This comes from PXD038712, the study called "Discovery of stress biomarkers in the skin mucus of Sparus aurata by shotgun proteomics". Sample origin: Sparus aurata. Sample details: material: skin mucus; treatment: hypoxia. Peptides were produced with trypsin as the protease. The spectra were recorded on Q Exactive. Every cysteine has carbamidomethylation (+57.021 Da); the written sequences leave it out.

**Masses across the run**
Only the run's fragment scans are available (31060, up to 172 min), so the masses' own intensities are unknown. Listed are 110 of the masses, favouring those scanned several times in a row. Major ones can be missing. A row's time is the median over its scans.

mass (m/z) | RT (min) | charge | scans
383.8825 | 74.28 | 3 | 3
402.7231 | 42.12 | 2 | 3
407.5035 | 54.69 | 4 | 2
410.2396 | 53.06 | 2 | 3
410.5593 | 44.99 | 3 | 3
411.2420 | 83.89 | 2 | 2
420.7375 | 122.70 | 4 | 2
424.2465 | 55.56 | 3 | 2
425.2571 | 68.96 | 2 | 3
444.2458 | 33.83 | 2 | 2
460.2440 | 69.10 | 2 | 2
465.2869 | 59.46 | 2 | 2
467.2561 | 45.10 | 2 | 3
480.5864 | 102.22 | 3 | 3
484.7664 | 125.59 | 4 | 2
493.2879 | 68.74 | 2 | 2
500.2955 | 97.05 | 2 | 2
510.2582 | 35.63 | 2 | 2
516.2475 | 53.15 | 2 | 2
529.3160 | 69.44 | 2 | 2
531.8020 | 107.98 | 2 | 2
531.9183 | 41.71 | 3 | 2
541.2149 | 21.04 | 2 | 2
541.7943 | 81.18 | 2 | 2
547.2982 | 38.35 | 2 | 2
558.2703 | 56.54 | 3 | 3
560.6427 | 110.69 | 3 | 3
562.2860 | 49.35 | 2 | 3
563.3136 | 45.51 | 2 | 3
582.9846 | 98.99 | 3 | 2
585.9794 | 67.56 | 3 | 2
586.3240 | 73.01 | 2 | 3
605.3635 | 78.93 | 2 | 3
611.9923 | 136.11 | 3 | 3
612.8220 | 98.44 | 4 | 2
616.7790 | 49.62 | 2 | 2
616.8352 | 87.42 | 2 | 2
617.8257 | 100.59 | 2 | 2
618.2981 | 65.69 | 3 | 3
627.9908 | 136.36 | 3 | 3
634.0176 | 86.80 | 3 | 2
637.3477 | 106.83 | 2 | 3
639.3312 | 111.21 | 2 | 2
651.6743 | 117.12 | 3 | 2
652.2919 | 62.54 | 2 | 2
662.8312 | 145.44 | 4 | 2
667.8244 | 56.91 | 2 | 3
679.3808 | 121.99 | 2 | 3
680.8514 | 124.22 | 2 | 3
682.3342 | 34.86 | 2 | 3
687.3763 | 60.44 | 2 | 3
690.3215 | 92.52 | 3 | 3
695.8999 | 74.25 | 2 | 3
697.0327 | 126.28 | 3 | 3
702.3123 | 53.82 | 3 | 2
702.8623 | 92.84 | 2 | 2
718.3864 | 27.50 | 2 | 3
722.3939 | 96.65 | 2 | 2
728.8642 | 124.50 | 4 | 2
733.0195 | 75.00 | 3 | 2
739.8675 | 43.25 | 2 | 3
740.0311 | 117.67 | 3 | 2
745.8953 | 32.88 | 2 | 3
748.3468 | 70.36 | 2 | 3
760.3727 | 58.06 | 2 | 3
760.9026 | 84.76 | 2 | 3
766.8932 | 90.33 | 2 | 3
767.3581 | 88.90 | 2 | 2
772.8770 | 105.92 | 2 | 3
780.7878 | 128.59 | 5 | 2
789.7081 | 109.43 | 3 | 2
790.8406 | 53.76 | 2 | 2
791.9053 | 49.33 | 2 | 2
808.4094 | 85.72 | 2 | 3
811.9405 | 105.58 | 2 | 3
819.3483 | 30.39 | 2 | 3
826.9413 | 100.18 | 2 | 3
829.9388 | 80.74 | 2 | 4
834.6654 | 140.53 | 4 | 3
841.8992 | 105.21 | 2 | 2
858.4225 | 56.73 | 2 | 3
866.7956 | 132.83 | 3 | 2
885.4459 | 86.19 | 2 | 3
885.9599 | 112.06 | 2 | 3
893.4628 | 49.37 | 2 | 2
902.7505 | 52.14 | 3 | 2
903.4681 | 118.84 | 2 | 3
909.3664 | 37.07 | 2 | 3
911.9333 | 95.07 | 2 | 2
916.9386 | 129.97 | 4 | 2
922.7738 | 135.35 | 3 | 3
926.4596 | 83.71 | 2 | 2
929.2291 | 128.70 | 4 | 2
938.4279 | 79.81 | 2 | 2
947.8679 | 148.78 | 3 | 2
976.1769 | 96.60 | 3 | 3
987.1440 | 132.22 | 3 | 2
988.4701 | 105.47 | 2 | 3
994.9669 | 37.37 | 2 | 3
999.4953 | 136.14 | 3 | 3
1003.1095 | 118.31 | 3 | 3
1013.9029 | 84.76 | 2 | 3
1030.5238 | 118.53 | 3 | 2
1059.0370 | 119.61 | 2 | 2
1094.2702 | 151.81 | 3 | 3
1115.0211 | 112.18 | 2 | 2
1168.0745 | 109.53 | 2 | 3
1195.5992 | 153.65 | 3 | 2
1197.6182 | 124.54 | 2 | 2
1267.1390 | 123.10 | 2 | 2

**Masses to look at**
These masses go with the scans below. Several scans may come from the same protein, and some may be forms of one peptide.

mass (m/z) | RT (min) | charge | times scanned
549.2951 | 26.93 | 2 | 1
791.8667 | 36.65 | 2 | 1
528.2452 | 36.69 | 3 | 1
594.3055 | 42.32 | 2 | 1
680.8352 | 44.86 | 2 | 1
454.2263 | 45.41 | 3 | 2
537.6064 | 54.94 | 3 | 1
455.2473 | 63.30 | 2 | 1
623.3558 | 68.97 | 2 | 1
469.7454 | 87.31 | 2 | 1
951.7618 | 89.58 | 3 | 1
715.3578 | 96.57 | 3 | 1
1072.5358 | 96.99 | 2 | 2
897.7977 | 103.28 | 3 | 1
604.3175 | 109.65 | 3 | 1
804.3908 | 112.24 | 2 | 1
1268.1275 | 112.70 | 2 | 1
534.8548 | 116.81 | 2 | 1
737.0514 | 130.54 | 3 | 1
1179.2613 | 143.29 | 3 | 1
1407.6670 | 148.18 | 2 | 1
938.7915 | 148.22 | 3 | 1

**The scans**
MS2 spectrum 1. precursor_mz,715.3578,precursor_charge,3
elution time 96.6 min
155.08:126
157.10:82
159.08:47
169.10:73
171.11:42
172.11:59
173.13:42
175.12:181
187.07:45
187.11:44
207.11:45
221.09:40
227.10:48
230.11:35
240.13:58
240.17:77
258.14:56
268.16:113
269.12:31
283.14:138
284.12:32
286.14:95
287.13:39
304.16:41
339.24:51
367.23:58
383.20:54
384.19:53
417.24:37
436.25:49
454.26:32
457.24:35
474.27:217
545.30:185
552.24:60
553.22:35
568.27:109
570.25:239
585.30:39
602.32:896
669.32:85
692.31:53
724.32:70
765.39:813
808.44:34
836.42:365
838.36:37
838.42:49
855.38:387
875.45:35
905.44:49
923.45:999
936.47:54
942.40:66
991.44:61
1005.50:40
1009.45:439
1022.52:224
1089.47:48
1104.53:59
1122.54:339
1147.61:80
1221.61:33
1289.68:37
Fragment matches: 175.12 y1 +R, 304.16 y2 +E, 417.24 y3 +L, 474.27 y4 +G, 545.30 y5 +A, 602.32 y6 +G, 765.39 y7 +Y, 836.42 y8 +A, 923.45 y9 +S, 1022.52 y10 +V, 1289.68 y13 +PGL, 157.10 b2 +VG, 286.14 b3 +E, 568.27 b6 +PGQ, 669.32 b7 +T, 855.38 b9 +GE, 1009.45 b11 +PG, 1122.54 b12 +L, 1221.61 b13 +V, 287.13 y2-NH3, 457.24 y4-NH3, 585.30 y6-NH3, 905.44 y9-H2O, 1005.50 y10-NH3, 838.36 b9-NH3, 991.44 b11-H2O, 1104.53 b12-H2O, 258.14 a3, 155.08 internal-PG, 159.08 internal-TG, 169.10 internal-VS-H2O, 171.11 internal-GL, 187.07 internal-GE, 187.11 internal-VS, 221.09 internal-YG, 227.10 internal-EP, 230.11 internal-QT, 268.16 internal-PGL, 283.14 internal-PGQ, 284.12 internal-GEP, 367.23 internal-PGLV, 384.19 internal-PGQT, 454.26 internal-PGLVS, 570.25 internal-PGQTGE
Candidate sequences:
1. VGEPGQTGEPGLVSAYGAGLER - 99%

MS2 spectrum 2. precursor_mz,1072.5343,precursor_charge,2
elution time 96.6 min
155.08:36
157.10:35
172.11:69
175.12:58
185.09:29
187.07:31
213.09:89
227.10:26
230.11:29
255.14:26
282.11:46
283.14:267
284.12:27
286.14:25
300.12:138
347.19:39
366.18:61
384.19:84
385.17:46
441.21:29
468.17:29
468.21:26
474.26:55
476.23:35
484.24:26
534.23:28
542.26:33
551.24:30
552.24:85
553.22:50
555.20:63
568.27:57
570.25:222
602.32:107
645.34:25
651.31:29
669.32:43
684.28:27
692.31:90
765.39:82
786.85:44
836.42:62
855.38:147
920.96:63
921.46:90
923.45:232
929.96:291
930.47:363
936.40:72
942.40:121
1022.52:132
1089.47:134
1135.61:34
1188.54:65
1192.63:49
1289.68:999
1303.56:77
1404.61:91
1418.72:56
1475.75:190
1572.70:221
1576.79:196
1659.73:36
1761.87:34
The same neutral mass as scan 1, in a different charge state and at about the same time. Shared peaks include that scan's y1, y4, y6, y7, y8, y9, y10 and y13.
Fragment matches: 175.12 y1 +R, 474.26 y4 +GLE, 602.32 y6 +GA, 765.39 y7 +Y, 836.42 y8 +A, 923.45 y9 +S, 1022.52 y10 +V, 1135.61 y11 +L, 1192.63 y12 +G, 1289.68 y13 +P, 645.34 y13++, 1418.72 y14 +E, 1475.75 y15 +G, 1576.79 y16 +T, 1761.87 y18 +GQ, 929.96 y19++ +P, 157.10 b2 +VG, 286.14 b3 +E, 568.27 b6 +PGQ, 669.32 b7 +T, 855.38 b9 +GE, 920.96 y19-H2O++, 921.46 y19-NH3++, 551.24 b6-NH3, 651.31 b7-H2O, 155.08 internal-PG, 227.10 internal-EP, 230.11 internal-QT, 283.14 internal-PGQ, 284.12 internal-GEP, 384.19 internal-PGQT, 385.17 internal-TGEP, 441.21 internal-PGQTG, 570.25 internal-PGQTGE, 930.47 y19++ isotope
Candidate sequences:
1. VGEPGQTGEPGLVSAYGAGLER - 99%
Probable second peptide in the scan: EGSPDSPATDVFSYSEEAEK [z=2] - 187.07 b2, 347.19 y3, 476.23 y4, 692.31 y6, 942.40 y8, 1089.47 y9, 1188.54 y10, 1303.56 y11, 1404.61 y12, 1572.70 y14, 1659.73 y15

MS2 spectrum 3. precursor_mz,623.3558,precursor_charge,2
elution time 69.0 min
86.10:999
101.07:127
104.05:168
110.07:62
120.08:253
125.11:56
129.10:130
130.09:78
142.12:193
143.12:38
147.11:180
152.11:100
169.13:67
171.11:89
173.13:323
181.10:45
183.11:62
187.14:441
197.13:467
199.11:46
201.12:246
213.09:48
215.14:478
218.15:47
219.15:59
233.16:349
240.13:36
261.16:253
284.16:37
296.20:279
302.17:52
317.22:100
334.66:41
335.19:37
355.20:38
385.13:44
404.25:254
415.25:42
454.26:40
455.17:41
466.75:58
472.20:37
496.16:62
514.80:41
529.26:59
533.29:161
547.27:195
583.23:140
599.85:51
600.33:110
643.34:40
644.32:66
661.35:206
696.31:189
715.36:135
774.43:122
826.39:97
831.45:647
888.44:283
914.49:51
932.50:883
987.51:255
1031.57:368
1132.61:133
Fragment matches: 147.11 y1 +K, 317.22 y3 +GL, 404.25 y4 +S, 533.29 y5 +E, 661.35 y6 +Q, 774.43 y7 +L, 831.45 y8 +G, 932.50 y9 +T, 466.75 y9++, 1031.57 y10 +V, 1132.61 y11 +T, 215.14 b2 +LT, 415.25 b4 +VT, 129.10 y1-H2O, 130.09 y1-NH3, 643.34 y6-H2O, 644.32 y6-NH3, 914.49 y9-H2O, 197.13 b2-H2O, 296.20 b3-H2O, 454.26 b5-H2O, 187.14 a2, 143.12 internal-GL-CO, 171.11 internal-GL, 173.13 internal-TV-CO, 183.11 internal-TV-H2O, 201.12 internal-TV, 284.16 internal-TVT-H2O, 302.17 internal-TVT, 86.10 Imm-L/I, 101.07 Imm-Q
Candidate sequences:
1. LTVTGLQESGLK - 99%
Probable second peptide in the scan: IFVGGLNPDTSK [z=2] - 261.16 b2, 335.19 y3, 547.27 y5, 888.44 y9, 987.51 y10

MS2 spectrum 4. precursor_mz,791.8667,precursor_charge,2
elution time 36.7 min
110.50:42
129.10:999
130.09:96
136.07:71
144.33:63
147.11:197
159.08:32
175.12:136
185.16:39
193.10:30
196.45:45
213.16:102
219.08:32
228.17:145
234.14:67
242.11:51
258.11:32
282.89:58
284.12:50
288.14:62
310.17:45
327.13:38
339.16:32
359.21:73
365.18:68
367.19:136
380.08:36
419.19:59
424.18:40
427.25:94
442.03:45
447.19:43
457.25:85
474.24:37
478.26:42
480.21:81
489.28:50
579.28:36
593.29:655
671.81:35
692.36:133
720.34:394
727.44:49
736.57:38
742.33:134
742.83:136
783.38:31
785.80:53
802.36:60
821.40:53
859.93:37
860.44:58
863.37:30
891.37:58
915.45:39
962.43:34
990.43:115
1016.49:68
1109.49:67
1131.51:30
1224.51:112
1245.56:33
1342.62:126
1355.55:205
Fragment matches: 147.11 y1 +K, 310.17 y2 +Y, 367.19 y3 +G, 593.29 y5 +PE, 692.36 y6 +V, 821.40 y7 +E, 1109.49 y9 +CQ, 1224.51 y10 +D, 1355.55 y11 +M, 742.33 y12++ +K, 228.17 b2 +VK, 359.21 b3 +M, 474.24 b4 +D, 891.37 b7 +CQE, 990.43 b8 +V, 129.10 y1-H2O, 130.09 y1-NH3, 863.37 a7, 962.43 a8, 284.12 internal-PEG, 447.19 internal-PEGY, 136.07 Imm-Y, 742.83 y12++ isotope
Candidate sequences:
1. VKMDCQEVPEGYK - 99%

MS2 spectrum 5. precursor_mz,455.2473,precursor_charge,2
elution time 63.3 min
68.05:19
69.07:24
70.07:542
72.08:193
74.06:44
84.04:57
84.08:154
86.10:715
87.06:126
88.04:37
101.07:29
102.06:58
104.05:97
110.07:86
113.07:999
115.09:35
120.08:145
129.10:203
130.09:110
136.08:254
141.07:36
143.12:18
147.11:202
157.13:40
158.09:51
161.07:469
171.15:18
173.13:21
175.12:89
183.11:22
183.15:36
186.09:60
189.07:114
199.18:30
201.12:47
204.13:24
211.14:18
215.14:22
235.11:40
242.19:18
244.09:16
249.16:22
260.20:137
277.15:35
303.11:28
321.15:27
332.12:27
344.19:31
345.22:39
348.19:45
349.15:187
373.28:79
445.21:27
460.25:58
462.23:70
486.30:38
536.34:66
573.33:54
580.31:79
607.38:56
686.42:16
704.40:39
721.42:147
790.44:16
Fragment matches: 147.11 y1 +K, 260.20 y2 +L, 373.28 y3 +L, 536.34 y4 +Y, 607.38 y5 +A, 721.42 y6 +N, 189.07 b2 +GM, 303.11 b3 +N, 129.10 y1-H2O, 130.09 y1-NH3, 242.19 y2-H2O, 704.40 y6-NH3, 161.07 a2, 348.19 internal-AYL, 349.15 internal-NAY, 462.23 internal-NAYL, 84.08 Imm-K-NH3, 86.10 Imm-L/I, 87.06 Imm-N, 104.05 Imm-M, 136.08 Imm-Y
Candidate sequences:
1. GMNAYLLK - 99%

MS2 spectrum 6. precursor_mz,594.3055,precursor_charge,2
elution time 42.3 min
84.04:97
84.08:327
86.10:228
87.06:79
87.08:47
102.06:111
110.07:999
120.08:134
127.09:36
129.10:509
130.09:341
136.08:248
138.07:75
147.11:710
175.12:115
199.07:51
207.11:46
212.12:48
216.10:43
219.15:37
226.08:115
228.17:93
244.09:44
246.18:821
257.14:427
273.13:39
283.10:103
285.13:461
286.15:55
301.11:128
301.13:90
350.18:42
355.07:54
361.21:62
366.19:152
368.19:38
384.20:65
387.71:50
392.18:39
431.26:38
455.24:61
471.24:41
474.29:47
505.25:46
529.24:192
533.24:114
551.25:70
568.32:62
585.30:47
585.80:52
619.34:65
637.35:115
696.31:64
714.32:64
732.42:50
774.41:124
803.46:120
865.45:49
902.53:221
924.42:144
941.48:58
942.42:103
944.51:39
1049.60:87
Fragment matches: 147.11 y1 +K, 246.18 y2 +V, 361.21 y3 +D, 474.29 y4 +I, 637.35 y5 +Y, 774.41 y6 +H, 387.71 y6++, 944.51 y8 +GI, 244.09 b2 +EN, 301.11 b3 +G, 551.25 b5 +IH, 714.32 b6 +Y, 129.10 y1-H2O, 130.09 y1-NH3, 228.17 y2-H2O, 619.34 y5-H2O, 226.08 b2-H2O, 283.10 b3-H2O, 533.24 b5-H2O, 696.31 b6-H2O, 924.42 b8-H2O, 102.06 a1, 216.10 a2, 585.30 prec-H2O++, 273.13 internal-HY-CO, 301.13 internal-HY, 392.18 internal-YID, 529.24 internal-HYID, 84.04 Imm-E-H2O, 84.08 Imm-K-NH3, 86.10 Imm-L/I, 87.06 Imm-N, 110.07 Imm-H, 136.08 Imm-Y, 585.80 prec-H2O++ isotope
Candidate sequences:
1. ENGIHYIDVK - 99%
Probable second peptide in the scan: HFVALSTNAVK [z=2] - 285.13 b2, 384.20 b3, 431.26 y4, 455.24 b4, 568.32 b5, 732.42 y7, 803.46 y8, 902.53 y9, 941.48 b9, 1049.60 y10

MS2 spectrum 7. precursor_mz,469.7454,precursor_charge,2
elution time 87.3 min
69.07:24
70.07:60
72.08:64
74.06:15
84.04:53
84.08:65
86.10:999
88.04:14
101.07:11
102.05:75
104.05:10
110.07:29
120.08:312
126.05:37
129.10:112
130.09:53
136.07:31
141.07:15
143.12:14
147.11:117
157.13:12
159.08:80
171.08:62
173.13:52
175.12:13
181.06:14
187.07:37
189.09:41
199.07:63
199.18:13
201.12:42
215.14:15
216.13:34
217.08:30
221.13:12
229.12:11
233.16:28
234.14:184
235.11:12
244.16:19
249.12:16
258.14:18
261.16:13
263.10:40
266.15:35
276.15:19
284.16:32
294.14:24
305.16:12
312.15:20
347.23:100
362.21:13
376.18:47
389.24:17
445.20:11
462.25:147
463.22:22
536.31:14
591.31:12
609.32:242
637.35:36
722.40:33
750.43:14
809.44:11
Fragment matches: 147.11 y1 +K, 234.14 y2 +S, 347.23 y3 +L, 462.25 y4 +D, 609.32 y5 +F, 305.16 y5++, 722.40 y6 +I, 809.44 y7 +S, 217.08 b2 +ES, 129.10 y1-H2O, 130.09 y1-NH3, 216.13 y2-H2O, 591.31 y5-H2O, 199.07 b2-H2O, 312.15 b3-H2O, 102.05 a1, 189.09 a2, 173.13 internal-SI-CO, 201.12 internal-SI, 229.12 internal-DL, 233.16 internal-IF-CO, 235.11 internal-FD-CO, 261.16 internal-IF, 263.10 internal-FD, 376.18 internal-IFD, 463.22 internal-SIFD, 84.04 Imm-E-H2O, 84.08 Imm-K-NH3, 86.10 Imm-L/I, 88.04 Imm-D, 120.08 Imm-F
Candidate sequences:
1. ESIFDLSK - 99%
Probable second peptide in the scan: DAITFLEK [z=2] - 187.07 b2, 276.15 y2, 389.24 y3, 536.31 y4, 637.35 y5, 750.43 y6

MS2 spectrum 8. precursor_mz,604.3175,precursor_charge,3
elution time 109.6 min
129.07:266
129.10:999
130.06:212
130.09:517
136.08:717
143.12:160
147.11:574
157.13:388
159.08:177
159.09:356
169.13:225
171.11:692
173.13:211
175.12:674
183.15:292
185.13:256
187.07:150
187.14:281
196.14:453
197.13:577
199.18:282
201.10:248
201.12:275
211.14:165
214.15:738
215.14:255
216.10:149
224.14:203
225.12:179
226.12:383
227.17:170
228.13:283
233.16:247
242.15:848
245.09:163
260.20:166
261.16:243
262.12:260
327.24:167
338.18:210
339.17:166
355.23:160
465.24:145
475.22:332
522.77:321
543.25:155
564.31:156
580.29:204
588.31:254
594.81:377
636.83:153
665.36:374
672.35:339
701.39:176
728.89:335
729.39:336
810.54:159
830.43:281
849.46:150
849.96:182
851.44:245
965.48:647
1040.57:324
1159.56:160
Fragment matches: 147.11 y1 +K, 260.20 y2 +I, 228.13 b2 +VQ, 129.10 y1-H2O, 130.09 y1-NH3, 475.22 b4-NH3, 136.08 Imm-Y
Candidate sequences:
1. VQYTPM(ox)APGNYLISIK - 60%

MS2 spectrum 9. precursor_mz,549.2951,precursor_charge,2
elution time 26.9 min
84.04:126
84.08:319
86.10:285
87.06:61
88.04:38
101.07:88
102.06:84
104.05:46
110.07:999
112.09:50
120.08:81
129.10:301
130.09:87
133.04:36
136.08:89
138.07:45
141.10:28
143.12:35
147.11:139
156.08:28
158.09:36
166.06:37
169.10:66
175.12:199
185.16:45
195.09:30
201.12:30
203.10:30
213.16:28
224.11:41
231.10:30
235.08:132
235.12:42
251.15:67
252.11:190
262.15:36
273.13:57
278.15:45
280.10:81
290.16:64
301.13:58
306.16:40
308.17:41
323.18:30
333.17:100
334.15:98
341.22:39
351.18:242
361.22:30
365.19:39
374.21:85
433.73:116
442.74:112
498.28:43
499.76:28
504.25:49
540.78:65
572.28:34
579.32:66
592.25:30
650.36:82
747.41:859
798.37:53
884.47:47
Fragment matches: 175.12 y1 +R, 579.32 y5, 650.36 y6 +A, 747.41 y7 +P, 374.21 y7++, 884.47 y8 +H, 442.74 y8++, 499.76 y9++ +N, 351.18 b3 +VNH, 158.09 y1-NH3, 433.73 y8-H2O++, 333.17 b3-H2O, 334.15 b3-NH3, 323.18 a3, 540.78 prec-NH3++, 141.10 internal-PA-CO, 169.10 internal-PA, 224.11 internal-NH-CO, 235.12 internal-HP, 252.11 internal-NH, 306.16 internal-HPA, 87.06 Imm-N, 110.07 Imm-H, 112.09 Imm-R-NH3, 120.08 Imm-F
Candidate sequences:
1. VNHPASFAVR - 99%

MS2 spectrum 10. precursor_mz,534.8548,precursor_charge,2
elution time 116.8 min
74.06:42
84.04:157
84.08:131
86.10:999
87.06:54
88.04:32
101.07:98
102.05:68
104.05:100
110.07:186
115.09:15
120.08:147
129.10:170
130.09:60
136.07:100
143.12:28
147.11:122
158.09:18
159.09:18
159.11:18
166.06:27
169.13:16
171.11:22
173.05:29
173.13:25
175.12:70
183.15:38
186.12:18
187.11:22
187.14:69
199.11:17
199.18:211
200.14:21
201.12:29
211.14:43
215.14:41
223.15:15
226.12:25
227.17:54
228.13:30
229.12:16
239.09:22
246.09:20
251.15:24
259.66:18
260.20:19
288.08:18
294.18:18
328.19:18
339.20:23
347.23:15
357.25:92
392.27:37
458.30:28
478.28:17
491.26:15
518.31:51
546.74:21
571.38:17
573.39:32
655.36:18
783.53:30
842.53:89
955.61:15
Fragment matches: 147.11 y1 +K, 260.20 y2 +L, 357.25 y3 +P, 458.30 y4 +T, 571.38 y5 +L, 842.53 y8 +GTL, 955.61 y9 +L, 227.17 b2 +LL, 129.10 y1-H2O, 130.09 y1-NH3, 199.18 a2, 143.12 internal-LG-CO, 171.11 internal-LG, 183.15 internal-PL-CO, 187.14 internal-TL-CO, 199.11 internal-TP, 211.14 internal-PL, 215.14 internal-TL, 74.06 Imm-T, 84.08 Imm-K-NH3, 86.10 Imm-L/I
Candidate sequences:
1. LLGTLLTPLK - 99%

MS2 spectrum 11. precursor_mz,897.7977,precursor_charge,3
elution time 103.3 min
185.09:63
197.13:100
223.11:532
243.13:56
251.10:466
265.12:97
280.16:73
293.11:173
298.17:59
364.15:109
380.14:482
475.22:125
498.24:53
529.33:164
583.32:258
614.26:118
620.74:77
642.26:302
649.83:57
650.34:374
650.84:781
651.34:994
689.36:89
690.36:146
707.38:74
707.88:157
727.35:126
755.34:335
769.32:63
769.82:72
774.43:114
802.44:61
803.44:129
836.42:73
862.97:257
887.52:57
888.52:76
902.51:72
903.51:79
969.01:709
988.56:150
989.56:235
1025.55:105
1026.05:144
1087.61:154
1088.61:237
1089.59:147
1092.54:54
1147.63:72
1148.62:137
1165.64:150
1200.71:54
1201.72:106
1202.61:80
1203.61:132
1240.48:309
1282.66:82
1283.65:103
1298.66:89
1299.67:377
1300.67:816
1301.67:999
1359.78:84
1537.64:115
Fragment matches: 1165.64 y11, 583.32 y11++, 862.97 y16++, 969.01 y18++ +PD, 1025.55 y19++ +I, 642.26 b5, 755.34 b6 +I, 1147.63 y11-H2O, 1148.62 y11-NH3, 1359.78 y13-H2O, 614.26 a5, 727.35 a6, 1026.05 y19++ isotope
Candidate sequences:
1. FNDQHIPDSPYLVPVVAPANDARR - 60%

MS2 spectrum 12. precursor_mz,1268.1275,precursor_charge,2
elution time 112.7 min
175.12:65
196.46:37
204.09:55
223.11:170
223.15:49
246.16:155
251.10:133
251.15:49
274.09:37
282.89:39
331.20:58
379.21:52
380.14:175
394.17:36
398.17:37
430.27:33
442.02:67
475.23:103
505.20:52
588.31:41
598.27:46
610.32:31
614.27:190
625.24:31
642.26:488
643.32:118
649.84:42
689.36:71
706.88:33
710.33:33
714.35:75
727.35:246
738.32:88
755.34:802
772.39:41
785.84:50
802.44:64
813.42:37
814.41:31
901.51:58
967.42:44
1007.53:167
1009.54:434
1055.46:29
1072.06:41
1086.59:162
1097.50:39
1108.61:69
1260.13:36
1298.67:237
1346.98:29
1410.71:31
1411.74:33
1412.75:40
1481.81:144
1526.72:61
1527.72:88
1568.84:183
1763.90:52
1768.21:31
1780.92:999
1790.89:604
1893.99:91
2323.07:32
Fragment matches: 175.12 y1 +R, 246.16 y2 +A, 475.23 y4 +ND, 643.32 y6 +PA, 714.35 y7 +A, 813.42 y8 +V, 1009.54 y10 +PV, 1108.61 y11 +V, 1481.81 y14 +PYL, 1568.84 y15 +S, 1780.92 y17 +PD, 1893.99 y18 +I, 505.20 b4, 642.26 b5 +H, 755.34 b6 +I, 967.42 b8 +PD, 1526.72 b13, 1763.90 y17-NH3, 1007.53 y19-NH3++, 738.32 b6-NH3, 614.27 a5, 727.35 a6, 223.15 internal-HI-CO, 251.15 internal-HI, 379.21 internal-QHI, 398.17 internal-PAND, 1527.72 b13 isotope
Candidate sequences:
1. FNDQHIPDSPYLVPVVAPANDAR - 90%

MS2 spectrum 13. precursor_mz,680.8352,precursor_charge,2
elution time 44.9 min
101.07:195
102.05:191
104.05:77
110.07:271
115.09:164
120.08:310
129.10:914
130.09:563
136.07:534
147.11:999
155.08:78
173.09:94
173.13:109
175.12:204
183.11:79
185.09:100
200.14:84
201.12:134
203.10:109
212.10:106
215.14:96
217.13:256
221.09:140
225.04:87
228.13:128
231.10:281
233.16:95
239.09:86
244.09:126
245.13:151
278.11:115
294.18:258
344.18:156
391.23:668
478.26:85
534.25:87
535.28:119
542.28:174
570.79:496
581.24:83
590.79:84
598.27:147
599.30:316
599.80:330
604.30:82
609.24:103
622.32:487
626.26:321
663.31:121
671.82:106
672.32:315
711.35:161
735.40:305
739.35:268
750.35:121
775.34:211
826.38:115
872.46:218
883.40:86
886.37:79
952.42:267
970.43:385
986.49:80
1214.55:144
Fragment matches: 147.11 y1 +K, 294.18 y2 +F, 391.23 y3 +P, 478.26 y4 +S, 535.28 y5 +G, 622.32 y6 +S, 735.40 y7 +I, 872.46 y8 +H, 986.49 y9 +N, 542.28 y10++ +P, 570.79 y11++ +G, 599.30 y12++ +G, 221.09 b2 +YG, 278.11 b3 +G, 626.26 b6 +PNH, 739.35 b7 +I, 826.38 b8 +S, 883.40 b9 +G, 970.43 b10 +S, 534.25 b11++ +P, 1214.55 b12 +F, 129.10 y1-H2O, 130.09 y1-NH3, 604.30 y6-H2O, 590.79 y12-NH3++, 609.24 b6-NH3, 952.42 b10-H2O, 598.27 a6, 711.35 a7, 671.82 prec-H2O++, 672.32 prec-NH3++, 155.08 internal-GP, 173.13 internal-IS-CO, 183.11 internal-IS-H2O, 185.09 internal-SP, 201.12 internal-IS, 212.10 internal-PN, 217.13 internal-PF-CO, 245.13 internal-PF, 110.07 Imm-H, 120.08 Imm-F, 136.07 Imm-Y, 599.80 y12++ isotope
Candidate sequences:
1. YGGPNHISGSPFK - 99%

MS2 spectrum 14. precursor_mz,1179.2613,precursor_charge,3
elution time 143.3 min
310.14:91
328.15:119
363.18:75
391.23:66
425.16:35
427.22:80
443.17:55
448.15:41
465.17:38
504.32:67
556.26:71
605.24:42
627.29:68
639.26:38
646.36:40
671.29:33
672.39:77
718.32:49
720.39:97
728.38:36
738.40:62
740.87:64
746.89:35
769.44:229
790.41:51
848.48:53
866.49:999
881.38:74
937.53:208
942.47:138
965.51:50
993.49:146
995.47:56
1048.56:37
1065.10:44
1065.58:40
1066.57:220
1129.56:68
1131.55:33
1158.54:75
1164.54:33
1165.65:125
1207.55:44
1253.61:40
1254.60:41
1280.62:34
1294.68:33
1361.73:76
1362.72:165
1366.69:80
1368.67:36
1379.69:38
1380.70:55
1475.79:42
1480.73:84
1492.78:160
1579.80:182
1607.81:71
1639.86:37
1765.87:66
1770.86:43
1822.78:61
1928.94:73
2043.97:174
Fragment matches: 363.18 y3 +TDK, 672.39 y6 +PVI, 769.44 y7 +P, 866.49 y8 +P, 937.53 y9 +A, 1066.57 y10 +E, 1165.65 y11 +V, 1294.68 y12 +E, 1492.78 y14 +PT, 746.89 y14++, 1607.81 y15 +D, 1770.86 y16 +Y, 728.38 b7, 993.49 b9 +QH, 1253.61 b11 +PY, 1366.69 b12 +I, 1480.73 b13 +N, 740.87 b13++, 1579.80 b14 +V, 790.41 b14++, 1765.87 b15 +W, 1928.94 b16 +Y, 2043.97 b17 +D, 848.48 y8-H2O, 1048.56 y10-H2O, 310.14 internal-PTE-H2O, 328.15 internal-PTE, 391.23 internal-PPPV, 427.22 internal-PTEV, 443.17 internal-DPTE, 465.17 internal-WYD, 504.32 internal-PPPVI, 556.26 internal-PTEVE, 627.29 internal-PTEVEA, 1254.60 b11 isotope
Candidate sequences:
1. ISVDEALQHPYINVWYDPTEVEAPPPVITDK - 99%

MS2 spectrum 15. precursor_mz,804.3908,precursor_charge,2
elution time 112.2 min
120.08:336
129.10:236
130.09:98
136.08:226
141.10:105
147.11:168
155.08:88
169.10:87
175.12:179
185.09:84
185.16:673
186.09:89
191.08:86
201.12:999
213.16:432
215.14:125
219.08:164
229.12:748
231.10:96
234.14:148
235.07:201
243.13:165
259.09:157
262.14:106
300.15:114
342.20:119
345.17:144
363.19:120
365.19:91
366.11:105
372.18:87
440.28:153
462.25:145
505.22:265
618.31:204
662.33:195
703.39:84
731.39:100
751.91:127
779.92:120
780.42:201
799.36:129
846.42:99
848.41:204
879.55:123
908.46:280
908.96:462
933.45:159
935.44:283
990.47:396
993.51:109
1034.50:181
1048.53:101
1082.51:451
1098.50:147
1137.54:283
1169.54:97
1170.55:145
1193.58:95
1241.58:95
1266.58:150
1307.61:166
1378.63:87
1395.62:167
Fragment matches: 147.11 y1 +K, 262.14 y2 +D, 505.22 y4 +NE, 731.39 y6 +LL, 846.42 y7 +D, 933.45 y8 +S, 1137.54 y10 +FG, 1266.58 y11 +E, 1395.62 y12 +E, 213.16 b2 +VL, 342.20 b3 +E, 618.31 b5 +EF, 990.47 b9, 129.10 y1-H2O, 130.09 y1-NH3, 185.16 a2, 372.18 internal-LEE, 120.08 Imm-F
Candidate sequences:
1. VLEEFGSDLLNEDK - 99%
Probable second peptide in the scan: M(ox)SMASPSVGSMFMAR [z=2] - 175.12 y1, 235.07 b2, 366.11 b3, 799.36 y7, 1082.51 y10, 1169.54 y11

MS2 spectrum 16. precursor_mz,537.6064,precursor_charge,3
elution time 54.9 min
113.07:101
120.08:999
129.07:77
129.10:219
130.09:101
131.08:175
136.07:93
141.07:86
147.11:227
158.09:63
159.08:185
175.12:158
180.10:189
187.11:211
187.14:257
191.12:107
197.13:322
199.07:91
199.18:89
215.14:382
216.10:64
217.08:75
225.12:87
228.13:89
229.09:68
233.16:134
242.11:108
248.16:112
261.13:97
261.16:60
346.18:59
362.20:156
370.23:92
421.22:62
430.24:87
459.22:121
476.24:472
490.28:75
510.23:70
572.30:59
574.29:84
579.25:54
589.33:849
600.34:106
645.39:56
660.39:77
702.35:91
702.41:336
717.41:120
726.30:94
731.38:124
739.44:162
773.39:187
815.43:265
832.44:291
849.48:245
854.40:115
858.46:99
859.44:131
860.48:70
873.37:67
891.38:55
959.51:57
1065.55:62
Fragment matches: 147.11 y1 +K, 248.16 y2 +T, 362.20 y3 +N, 476.24 y4 +N, 589.33 y5 +I, 702.41 y6 +I, 849.48 y7 +F, 1065.55 y9 +SE, 159.08 b2 +GT, 129.10 y1-H2O, 130.09 y1-NH3, 459.22 y4-NH3, 572.30 y5-NH3, 141.07 b2-H2O, 242.11 b3-H2O, 891.38 b9-H2O, 131.08 a2, 199.07 internal-SE-H2O, 216.10 internal-QS, 217.08 internal-SE, 228.13 internal-IN, 229.09 internal-NN, 233.16 internal-FI-CO, 261.16 internal-FI, 120.08 Imm-F
Candidate sequences:
1. GTTGTQSEFIINNTK - 99%
Probable second peptide in the scan: EIDGGLETIK [z=2] - 490.28 y4, 660.39 y6, 717.41 y7, 832.44 y8

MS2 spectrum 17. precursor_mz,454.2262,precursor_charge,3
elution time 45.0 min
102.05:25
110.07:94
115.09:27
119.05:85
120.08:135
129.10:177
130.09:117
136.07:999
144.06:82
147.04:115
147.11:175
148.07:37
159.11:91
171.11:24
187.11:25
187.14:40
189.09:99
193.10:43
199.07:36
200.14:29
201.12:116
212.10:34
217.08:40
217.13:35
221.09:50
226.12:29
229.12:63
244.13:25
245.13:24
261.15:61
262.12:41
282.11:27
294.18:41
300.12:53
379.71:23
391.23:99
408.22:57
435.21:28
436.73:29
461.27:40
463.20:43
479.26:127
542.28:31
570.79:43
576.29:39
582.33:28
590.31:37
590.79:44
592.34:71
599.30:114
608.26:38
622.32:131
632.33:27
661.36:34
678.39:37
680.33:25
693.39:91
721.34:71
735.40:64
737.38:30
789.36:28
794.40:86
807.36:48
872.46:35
Same neutral mass as scan 13, at another charge and at about the same time. Shared peaks include scan 13's y2, y3, y6, y7, y8, y10++, y11++ and y12++.
Fragment matches: 147.11 y1 +K, 294.18 y2 +F, 391.23 y3 +P, 622.32 y6 +SGS, 735.40 y7 +I, 872.46 y8 +H, 436.73 y8++, 542.28 y10++ +PN, 570.79 y11++ +G, 599.30 y12++ +G, 221.09 b2 +YG, 129.10 y1-H2O, 130.09 y1-NH3, 590.79 y12-NH3++, 608.26 b6-H2O, 721.34 b7-H2O, 193.10 a2, 201.12 internal-IS, 212.10 internal-PN, 217.13 internal-PF-CO, 245.13 internal-PF, 110.07 Imm-H, 120.08 Imm-F, 136.07 Imm-Y
Candidate sequences:
1. YGGPNHISGSPFK - 99%

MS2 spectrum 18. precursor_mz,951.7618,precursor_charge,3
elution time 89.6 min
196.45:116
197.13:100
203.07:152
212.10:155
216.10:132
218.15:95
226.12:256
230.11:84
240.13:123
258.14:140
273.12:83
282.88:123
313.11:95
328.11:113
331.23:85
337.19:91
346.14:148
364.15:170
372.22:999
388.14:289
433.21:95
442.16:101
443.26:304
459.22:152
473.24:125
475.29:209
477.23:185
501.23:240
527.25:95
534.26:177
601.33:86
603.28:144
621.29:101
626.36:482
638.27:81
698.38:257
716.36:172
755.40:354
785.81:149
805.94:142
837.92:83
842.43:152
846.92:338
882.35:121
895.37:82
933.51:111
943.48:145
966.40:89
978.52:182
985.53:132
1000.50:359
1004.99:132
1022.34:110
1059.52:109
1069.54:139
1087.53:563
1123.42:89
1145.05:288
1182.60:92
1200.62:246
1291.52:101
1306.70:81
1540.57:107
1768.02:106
Fragment matches: 372.22 y3 +PQK, 443.26 y4 +A, 601.33 y6 +SA, 698.38 y7 +P, 755.40 y8 +G, 842.43 y9 +S, 943.48 y10 +T, 1000.50 y11 +G, 1087.53 y12 +S, 1200.62 y13 +L, 203.07 b2 +DS, 388.14 b4 +QG, 501.23 b5 +L, 1123.42 b11, 1540.57 b15, 258.14 y2-NH3, 1069.54 y12-H2O, 1182.60 y13-H2O, 313.11 b3-H2O, 473.24 a5, 212.10 internal-SAA-H2O, 216.10 internal-SQ, 226.12 internal-PQ, 230.11 internal-SAA, 240.13 internal-AAP, 273.12 internal-SQG
Candidate sequences:
1. DSQGLSDDSSMDSSQILSGTSGPSAAPQK - 99%

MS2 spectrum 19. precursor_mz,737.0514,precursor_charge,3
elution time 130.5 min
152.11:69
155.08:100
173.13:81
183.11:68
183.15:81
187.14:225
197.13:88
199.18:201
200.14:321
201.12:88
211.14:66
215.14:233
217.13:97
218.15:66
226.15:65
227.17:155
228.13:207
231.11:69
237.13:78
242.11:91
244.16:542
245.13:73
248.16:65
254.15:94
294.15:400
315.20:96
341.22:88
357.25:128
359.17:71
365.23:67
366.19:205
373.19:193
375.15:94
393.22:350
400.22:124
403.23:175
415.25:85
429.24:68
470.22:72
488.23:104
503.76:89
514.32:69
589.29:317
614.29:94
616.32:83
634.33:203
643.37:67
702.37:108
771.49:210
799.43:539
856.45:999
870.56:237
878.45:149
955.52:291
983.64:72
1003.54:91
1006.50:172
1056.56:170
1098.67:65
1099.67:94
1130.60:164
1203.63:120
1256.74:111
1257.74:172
Fragment matches: 218.15 y2 +AK, 403.23 y5 +GGA, 589.29 y7 +GE, 702.37 y8 +L, 799.43 y9 +P, 400.22 y9++, 856.45 y10 +G, 955.52 y11 +V, 1056.56 y12 +T, 1203.63 y13 +F, 294.15 b3 +GVH, 393.22 b4 +V, 634.33 b7 +PGS, 366.19 b8++ +P, 878.45 b9 +F, 1006.50 b10 +Q, 503.76 b10++, 200.14 y2-H2O, 201.12 y2-NH3, 616.32 b7-H2O, 365.23 a4, 155.08 internal-PG, 183.15 internal-PL-CO, 197.13 internal-VP, 211.14 internal-PL, 217.13 internal-PF-CO, 237.13 internal-VH, 242.11 internal-PGS, 245.13 internal-PF, 254.15 internal-VPG, 373.19 internal-PFQ, 614.29 internal-PGSPFQ
Candidate sequences:
1. GVHVPGSPFQFTVGPLGEGGAAK - 99%

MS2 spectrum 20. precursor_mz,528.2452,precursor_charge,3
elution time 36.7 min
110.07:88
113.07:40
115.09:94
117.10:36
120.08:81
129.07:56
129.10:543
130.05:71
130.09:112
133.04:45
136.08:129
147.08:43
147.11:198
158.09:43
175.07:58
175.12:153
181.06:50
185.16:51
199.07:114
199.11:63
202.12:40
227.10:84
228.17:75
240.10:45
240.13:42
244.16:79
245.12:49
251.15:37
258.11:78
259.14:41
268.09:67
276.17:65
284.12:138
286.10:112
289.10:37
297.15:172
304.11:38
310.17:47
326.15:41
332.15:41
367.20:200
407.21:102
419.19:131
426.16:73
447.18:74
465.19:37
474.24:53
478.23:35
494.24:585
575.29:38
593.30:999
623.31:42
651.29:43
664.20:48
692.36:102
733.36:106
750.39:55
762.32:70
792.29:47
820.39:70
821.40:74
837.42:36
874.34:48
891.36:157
The same neutral mass as scan 4, in a different charge state and at about the same time. The peaks in common include scan 4's b4, b7, y1, y2, y3, y5, y6 and y7.
Fragment matches: 147.11 y1 +K, 310.17 y2 +Y, 367.20 y3 +G, 593.30 y5 +PE, 297.15 y5++, 692.36 y6 +V, 821.40 y7 +E, 228.17 b2 +VK, 474.24 b4 +MD, 762.32 b6 +CQ, 891.36 b7 +E, 129.10 y1-H2O, 130.09 y1-NH3, 147.08 y2-NH3++, 478.23 y4-H2O, 874.34 b7-NH3, 284.12 internal-PEG, 447.18 internal-PEGY, 133.04 Imm-C(cam), 136.08 Imm-Y
Candidate sequences:
1. VKMDCQEVPEGYK - 99%

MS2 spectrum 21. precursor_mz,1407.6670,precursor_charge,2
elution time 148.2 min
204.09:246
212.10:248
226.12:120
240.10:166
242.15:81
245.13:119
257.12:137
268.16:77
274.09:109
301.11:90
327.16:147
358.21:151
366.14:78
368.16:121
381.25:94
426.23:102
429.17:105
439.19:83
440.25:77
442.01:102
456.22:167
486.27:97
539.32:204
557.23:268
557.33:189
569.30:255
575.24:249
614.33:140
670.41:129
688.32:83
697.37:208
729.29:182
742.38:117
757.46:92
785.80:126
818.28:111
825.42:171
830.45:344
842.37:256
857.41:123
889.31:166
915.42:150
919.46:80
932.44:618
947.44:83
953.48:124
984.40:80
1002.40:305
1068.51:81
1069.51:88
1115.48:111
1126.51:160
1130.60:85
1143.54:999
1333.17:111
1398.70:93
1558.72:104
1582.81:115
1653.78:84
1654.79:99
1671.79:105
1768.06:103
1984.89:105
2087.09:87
Fragment matches: 575.24 y5, 688.32 y6 +I, 932.44 y8 +PF, 1143.54 y10 +PN, 1984.89 y18, 557.33 b6, 670.41 b7 +I, 1558.72 b15, 1671.79 b16 +I, 301.11 y3-H2O, 429.17 y4-H2O, 557.23 y5-H2O, 915.42 y8-NH3, 1126.51 y10-NH3, 327.16 b4-H2O, 426.23 b5-H2O, 539.32 b6-H2O, 1653.78 b16-H2O, 1654.79 b16-NH3, 212.10 internal-PN, 226.12 internal-PQ, 242.15 internal-IQ, 245.13 internal-PF, 257.12 internal-QQ, 358.21 internal-PFI, 456.22 internal-PNPF, 486.27 internal-VLIC, 569.30 internal-PNPFI, 614.33 internal-PFIQQ, 697.37 internal-PNPFIQ, 742.38 internal-PFIQQQ
Candidate sequences:
1. GTSVVLICPQDGMEAIPNPFIQQQDG - 90%

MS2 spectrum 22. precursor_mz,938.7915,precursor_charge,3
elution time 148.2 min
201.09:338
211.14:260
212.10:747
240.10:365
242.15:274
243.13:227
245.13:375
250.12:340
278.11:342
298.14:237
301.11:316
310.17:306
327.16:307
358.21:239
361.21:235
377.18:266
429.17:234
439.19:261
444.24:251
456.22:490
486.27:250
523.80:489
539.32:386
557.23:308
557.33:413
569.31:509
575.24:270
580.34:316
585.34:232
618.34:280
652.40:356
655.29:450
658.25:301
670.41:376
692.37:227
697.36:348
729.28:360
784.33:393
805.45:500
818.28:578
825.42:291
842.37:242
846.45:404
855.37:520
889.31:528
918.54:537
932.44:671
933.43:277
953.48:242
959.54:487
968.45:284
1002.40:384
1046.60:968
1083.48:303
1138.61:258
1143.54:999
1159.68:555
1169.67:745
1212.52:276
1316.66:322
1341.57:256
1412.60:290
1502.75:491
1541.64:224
The same neutral mass as scan 21, in a different charge state and at about the same time. Recurring here: scan 21's b6, b7, y5, y8 and y10.
Fragment matches: 575.24 y5, 932.44 y8 +PFI, 1143.54 y10 +PN, 444.24 b5, 557.33 b6 +L, 670.41 b7 +I, 301.11 y3-H2O, 429.17 y4-H2O, 557.23 y5-H2O, 327.16 b4-H2O, 539.32 b6-H2O, 652.40 b7-H2O, 358.21 internal-PFI, 456.22 internal-PNPF, 486.27 internal-VLIC, 569.31 internal-PNPFI, 658.25 internal-PQDGME, 697.36 internal-PNPFIQ
Candidate sequences:
1. GTSVVLICPQDGMEAIPNPFIQQQDG - 60%
Probable second peptide in the scan: KTPAELSPNSLFGMGNPLLDISAVVDK [z=3] - 361.21 y3, 618.34 y6, 846.45 y8, 959.54 y9, 1138.61 b11, 1169.67 y11

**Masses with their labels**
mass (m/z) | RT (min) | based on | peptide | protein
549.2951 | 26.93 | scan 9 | VNHPASFAVR | FLNB
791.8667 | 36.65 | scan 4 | VKMDCQEVPEGYK | FLNB
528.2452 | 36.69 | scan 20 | VKMDCQEVPEGYK | FLNB
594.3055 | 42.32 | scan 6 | ENGIHYIDVK | FLNB
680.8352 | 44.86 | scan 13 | YGGPNHISGSPFK | FLNB
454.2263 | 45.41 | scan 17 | YGGPNHISGSPFK | FLNB
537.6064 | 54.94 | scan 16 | GTTGTQSEFIINNTK | FLNB
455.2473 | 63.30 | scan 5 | GMNAYLLK | NPEPPS
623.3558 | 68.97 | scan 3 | LTVTGLQESGLK | FLNB
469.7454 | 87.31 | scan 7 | ESIFDLSK | LSM7
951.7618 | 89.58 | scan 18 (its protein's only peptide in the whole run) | DSQGLSDDSSMDSSQILSGTSGPSAAPQK | PIK3C3 (rests on one peptide)
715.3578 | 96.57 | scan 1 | VGEPGQTGEPGLVSAYGAGLER | FLNB
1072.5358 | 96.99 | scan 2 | VGEPGQTGEPGLVSAYGAGLER | FLNB
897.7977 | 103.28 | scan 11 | FNDQHIPDSPYLVPVVAPANDARR (uncertain) | FLNB, if the peptide is right
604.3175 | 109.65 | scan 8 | VQYTPM(ox)APGNYLISIK (uncertain) | FLNB, if the peptide is right
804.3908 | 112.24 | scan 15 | VLEEFGSDLLNEDK | COASY
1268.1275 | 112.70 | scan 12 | FNDQHIPDSPYLVPVVAPANDAR | FLNB
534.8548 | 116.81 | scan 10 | LLGTLLTPLK | COASY
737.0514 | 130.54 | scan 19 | GVHVPGSPFQFTVGPLGEGGAAK | FLNB
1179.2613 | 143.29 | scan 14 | ISVDEALQHPYINVWYDPTEVEAPPPVITDK | MAPK8
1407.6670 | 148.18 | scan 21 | GTSVVLICPQDGMEAIPNPFIQQQDG | LSM7
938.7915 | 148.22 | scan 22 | GTSVVLICPQDGMEAIPNPFIQQQDG (uncertain) | LSM7, if the peptide is right

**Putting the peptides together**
- Scans 1, 2, 3, 4, 6, 9, 12, 13, 16, 17, 19 and 20: 9 peptides of Filamin B (FLNB, A0A671XU40). These scans cover residues 2174-2196, 2267-2289, 2291-2312, 2352-2361, 2376-2412, 2428-2440 and 2457-2469 of its 2605 residues. Scans 8 and 11 may belong here too.
- Scans 7 and 21: 2 peptides of U6 snRNA-associated Sm-like protein LSm7 (LSM7, A0A671YX64). These scans cover residues 10-17 and 78-103 of its 103 residues. Scan 22 may belong here too.
- Scans 10 and 15: 2 peptides of Bifunctional coenzyme A synthase (COASY, A0A671YIP6). These scans cover residues 330-339 and 396-409 of its 553 residues.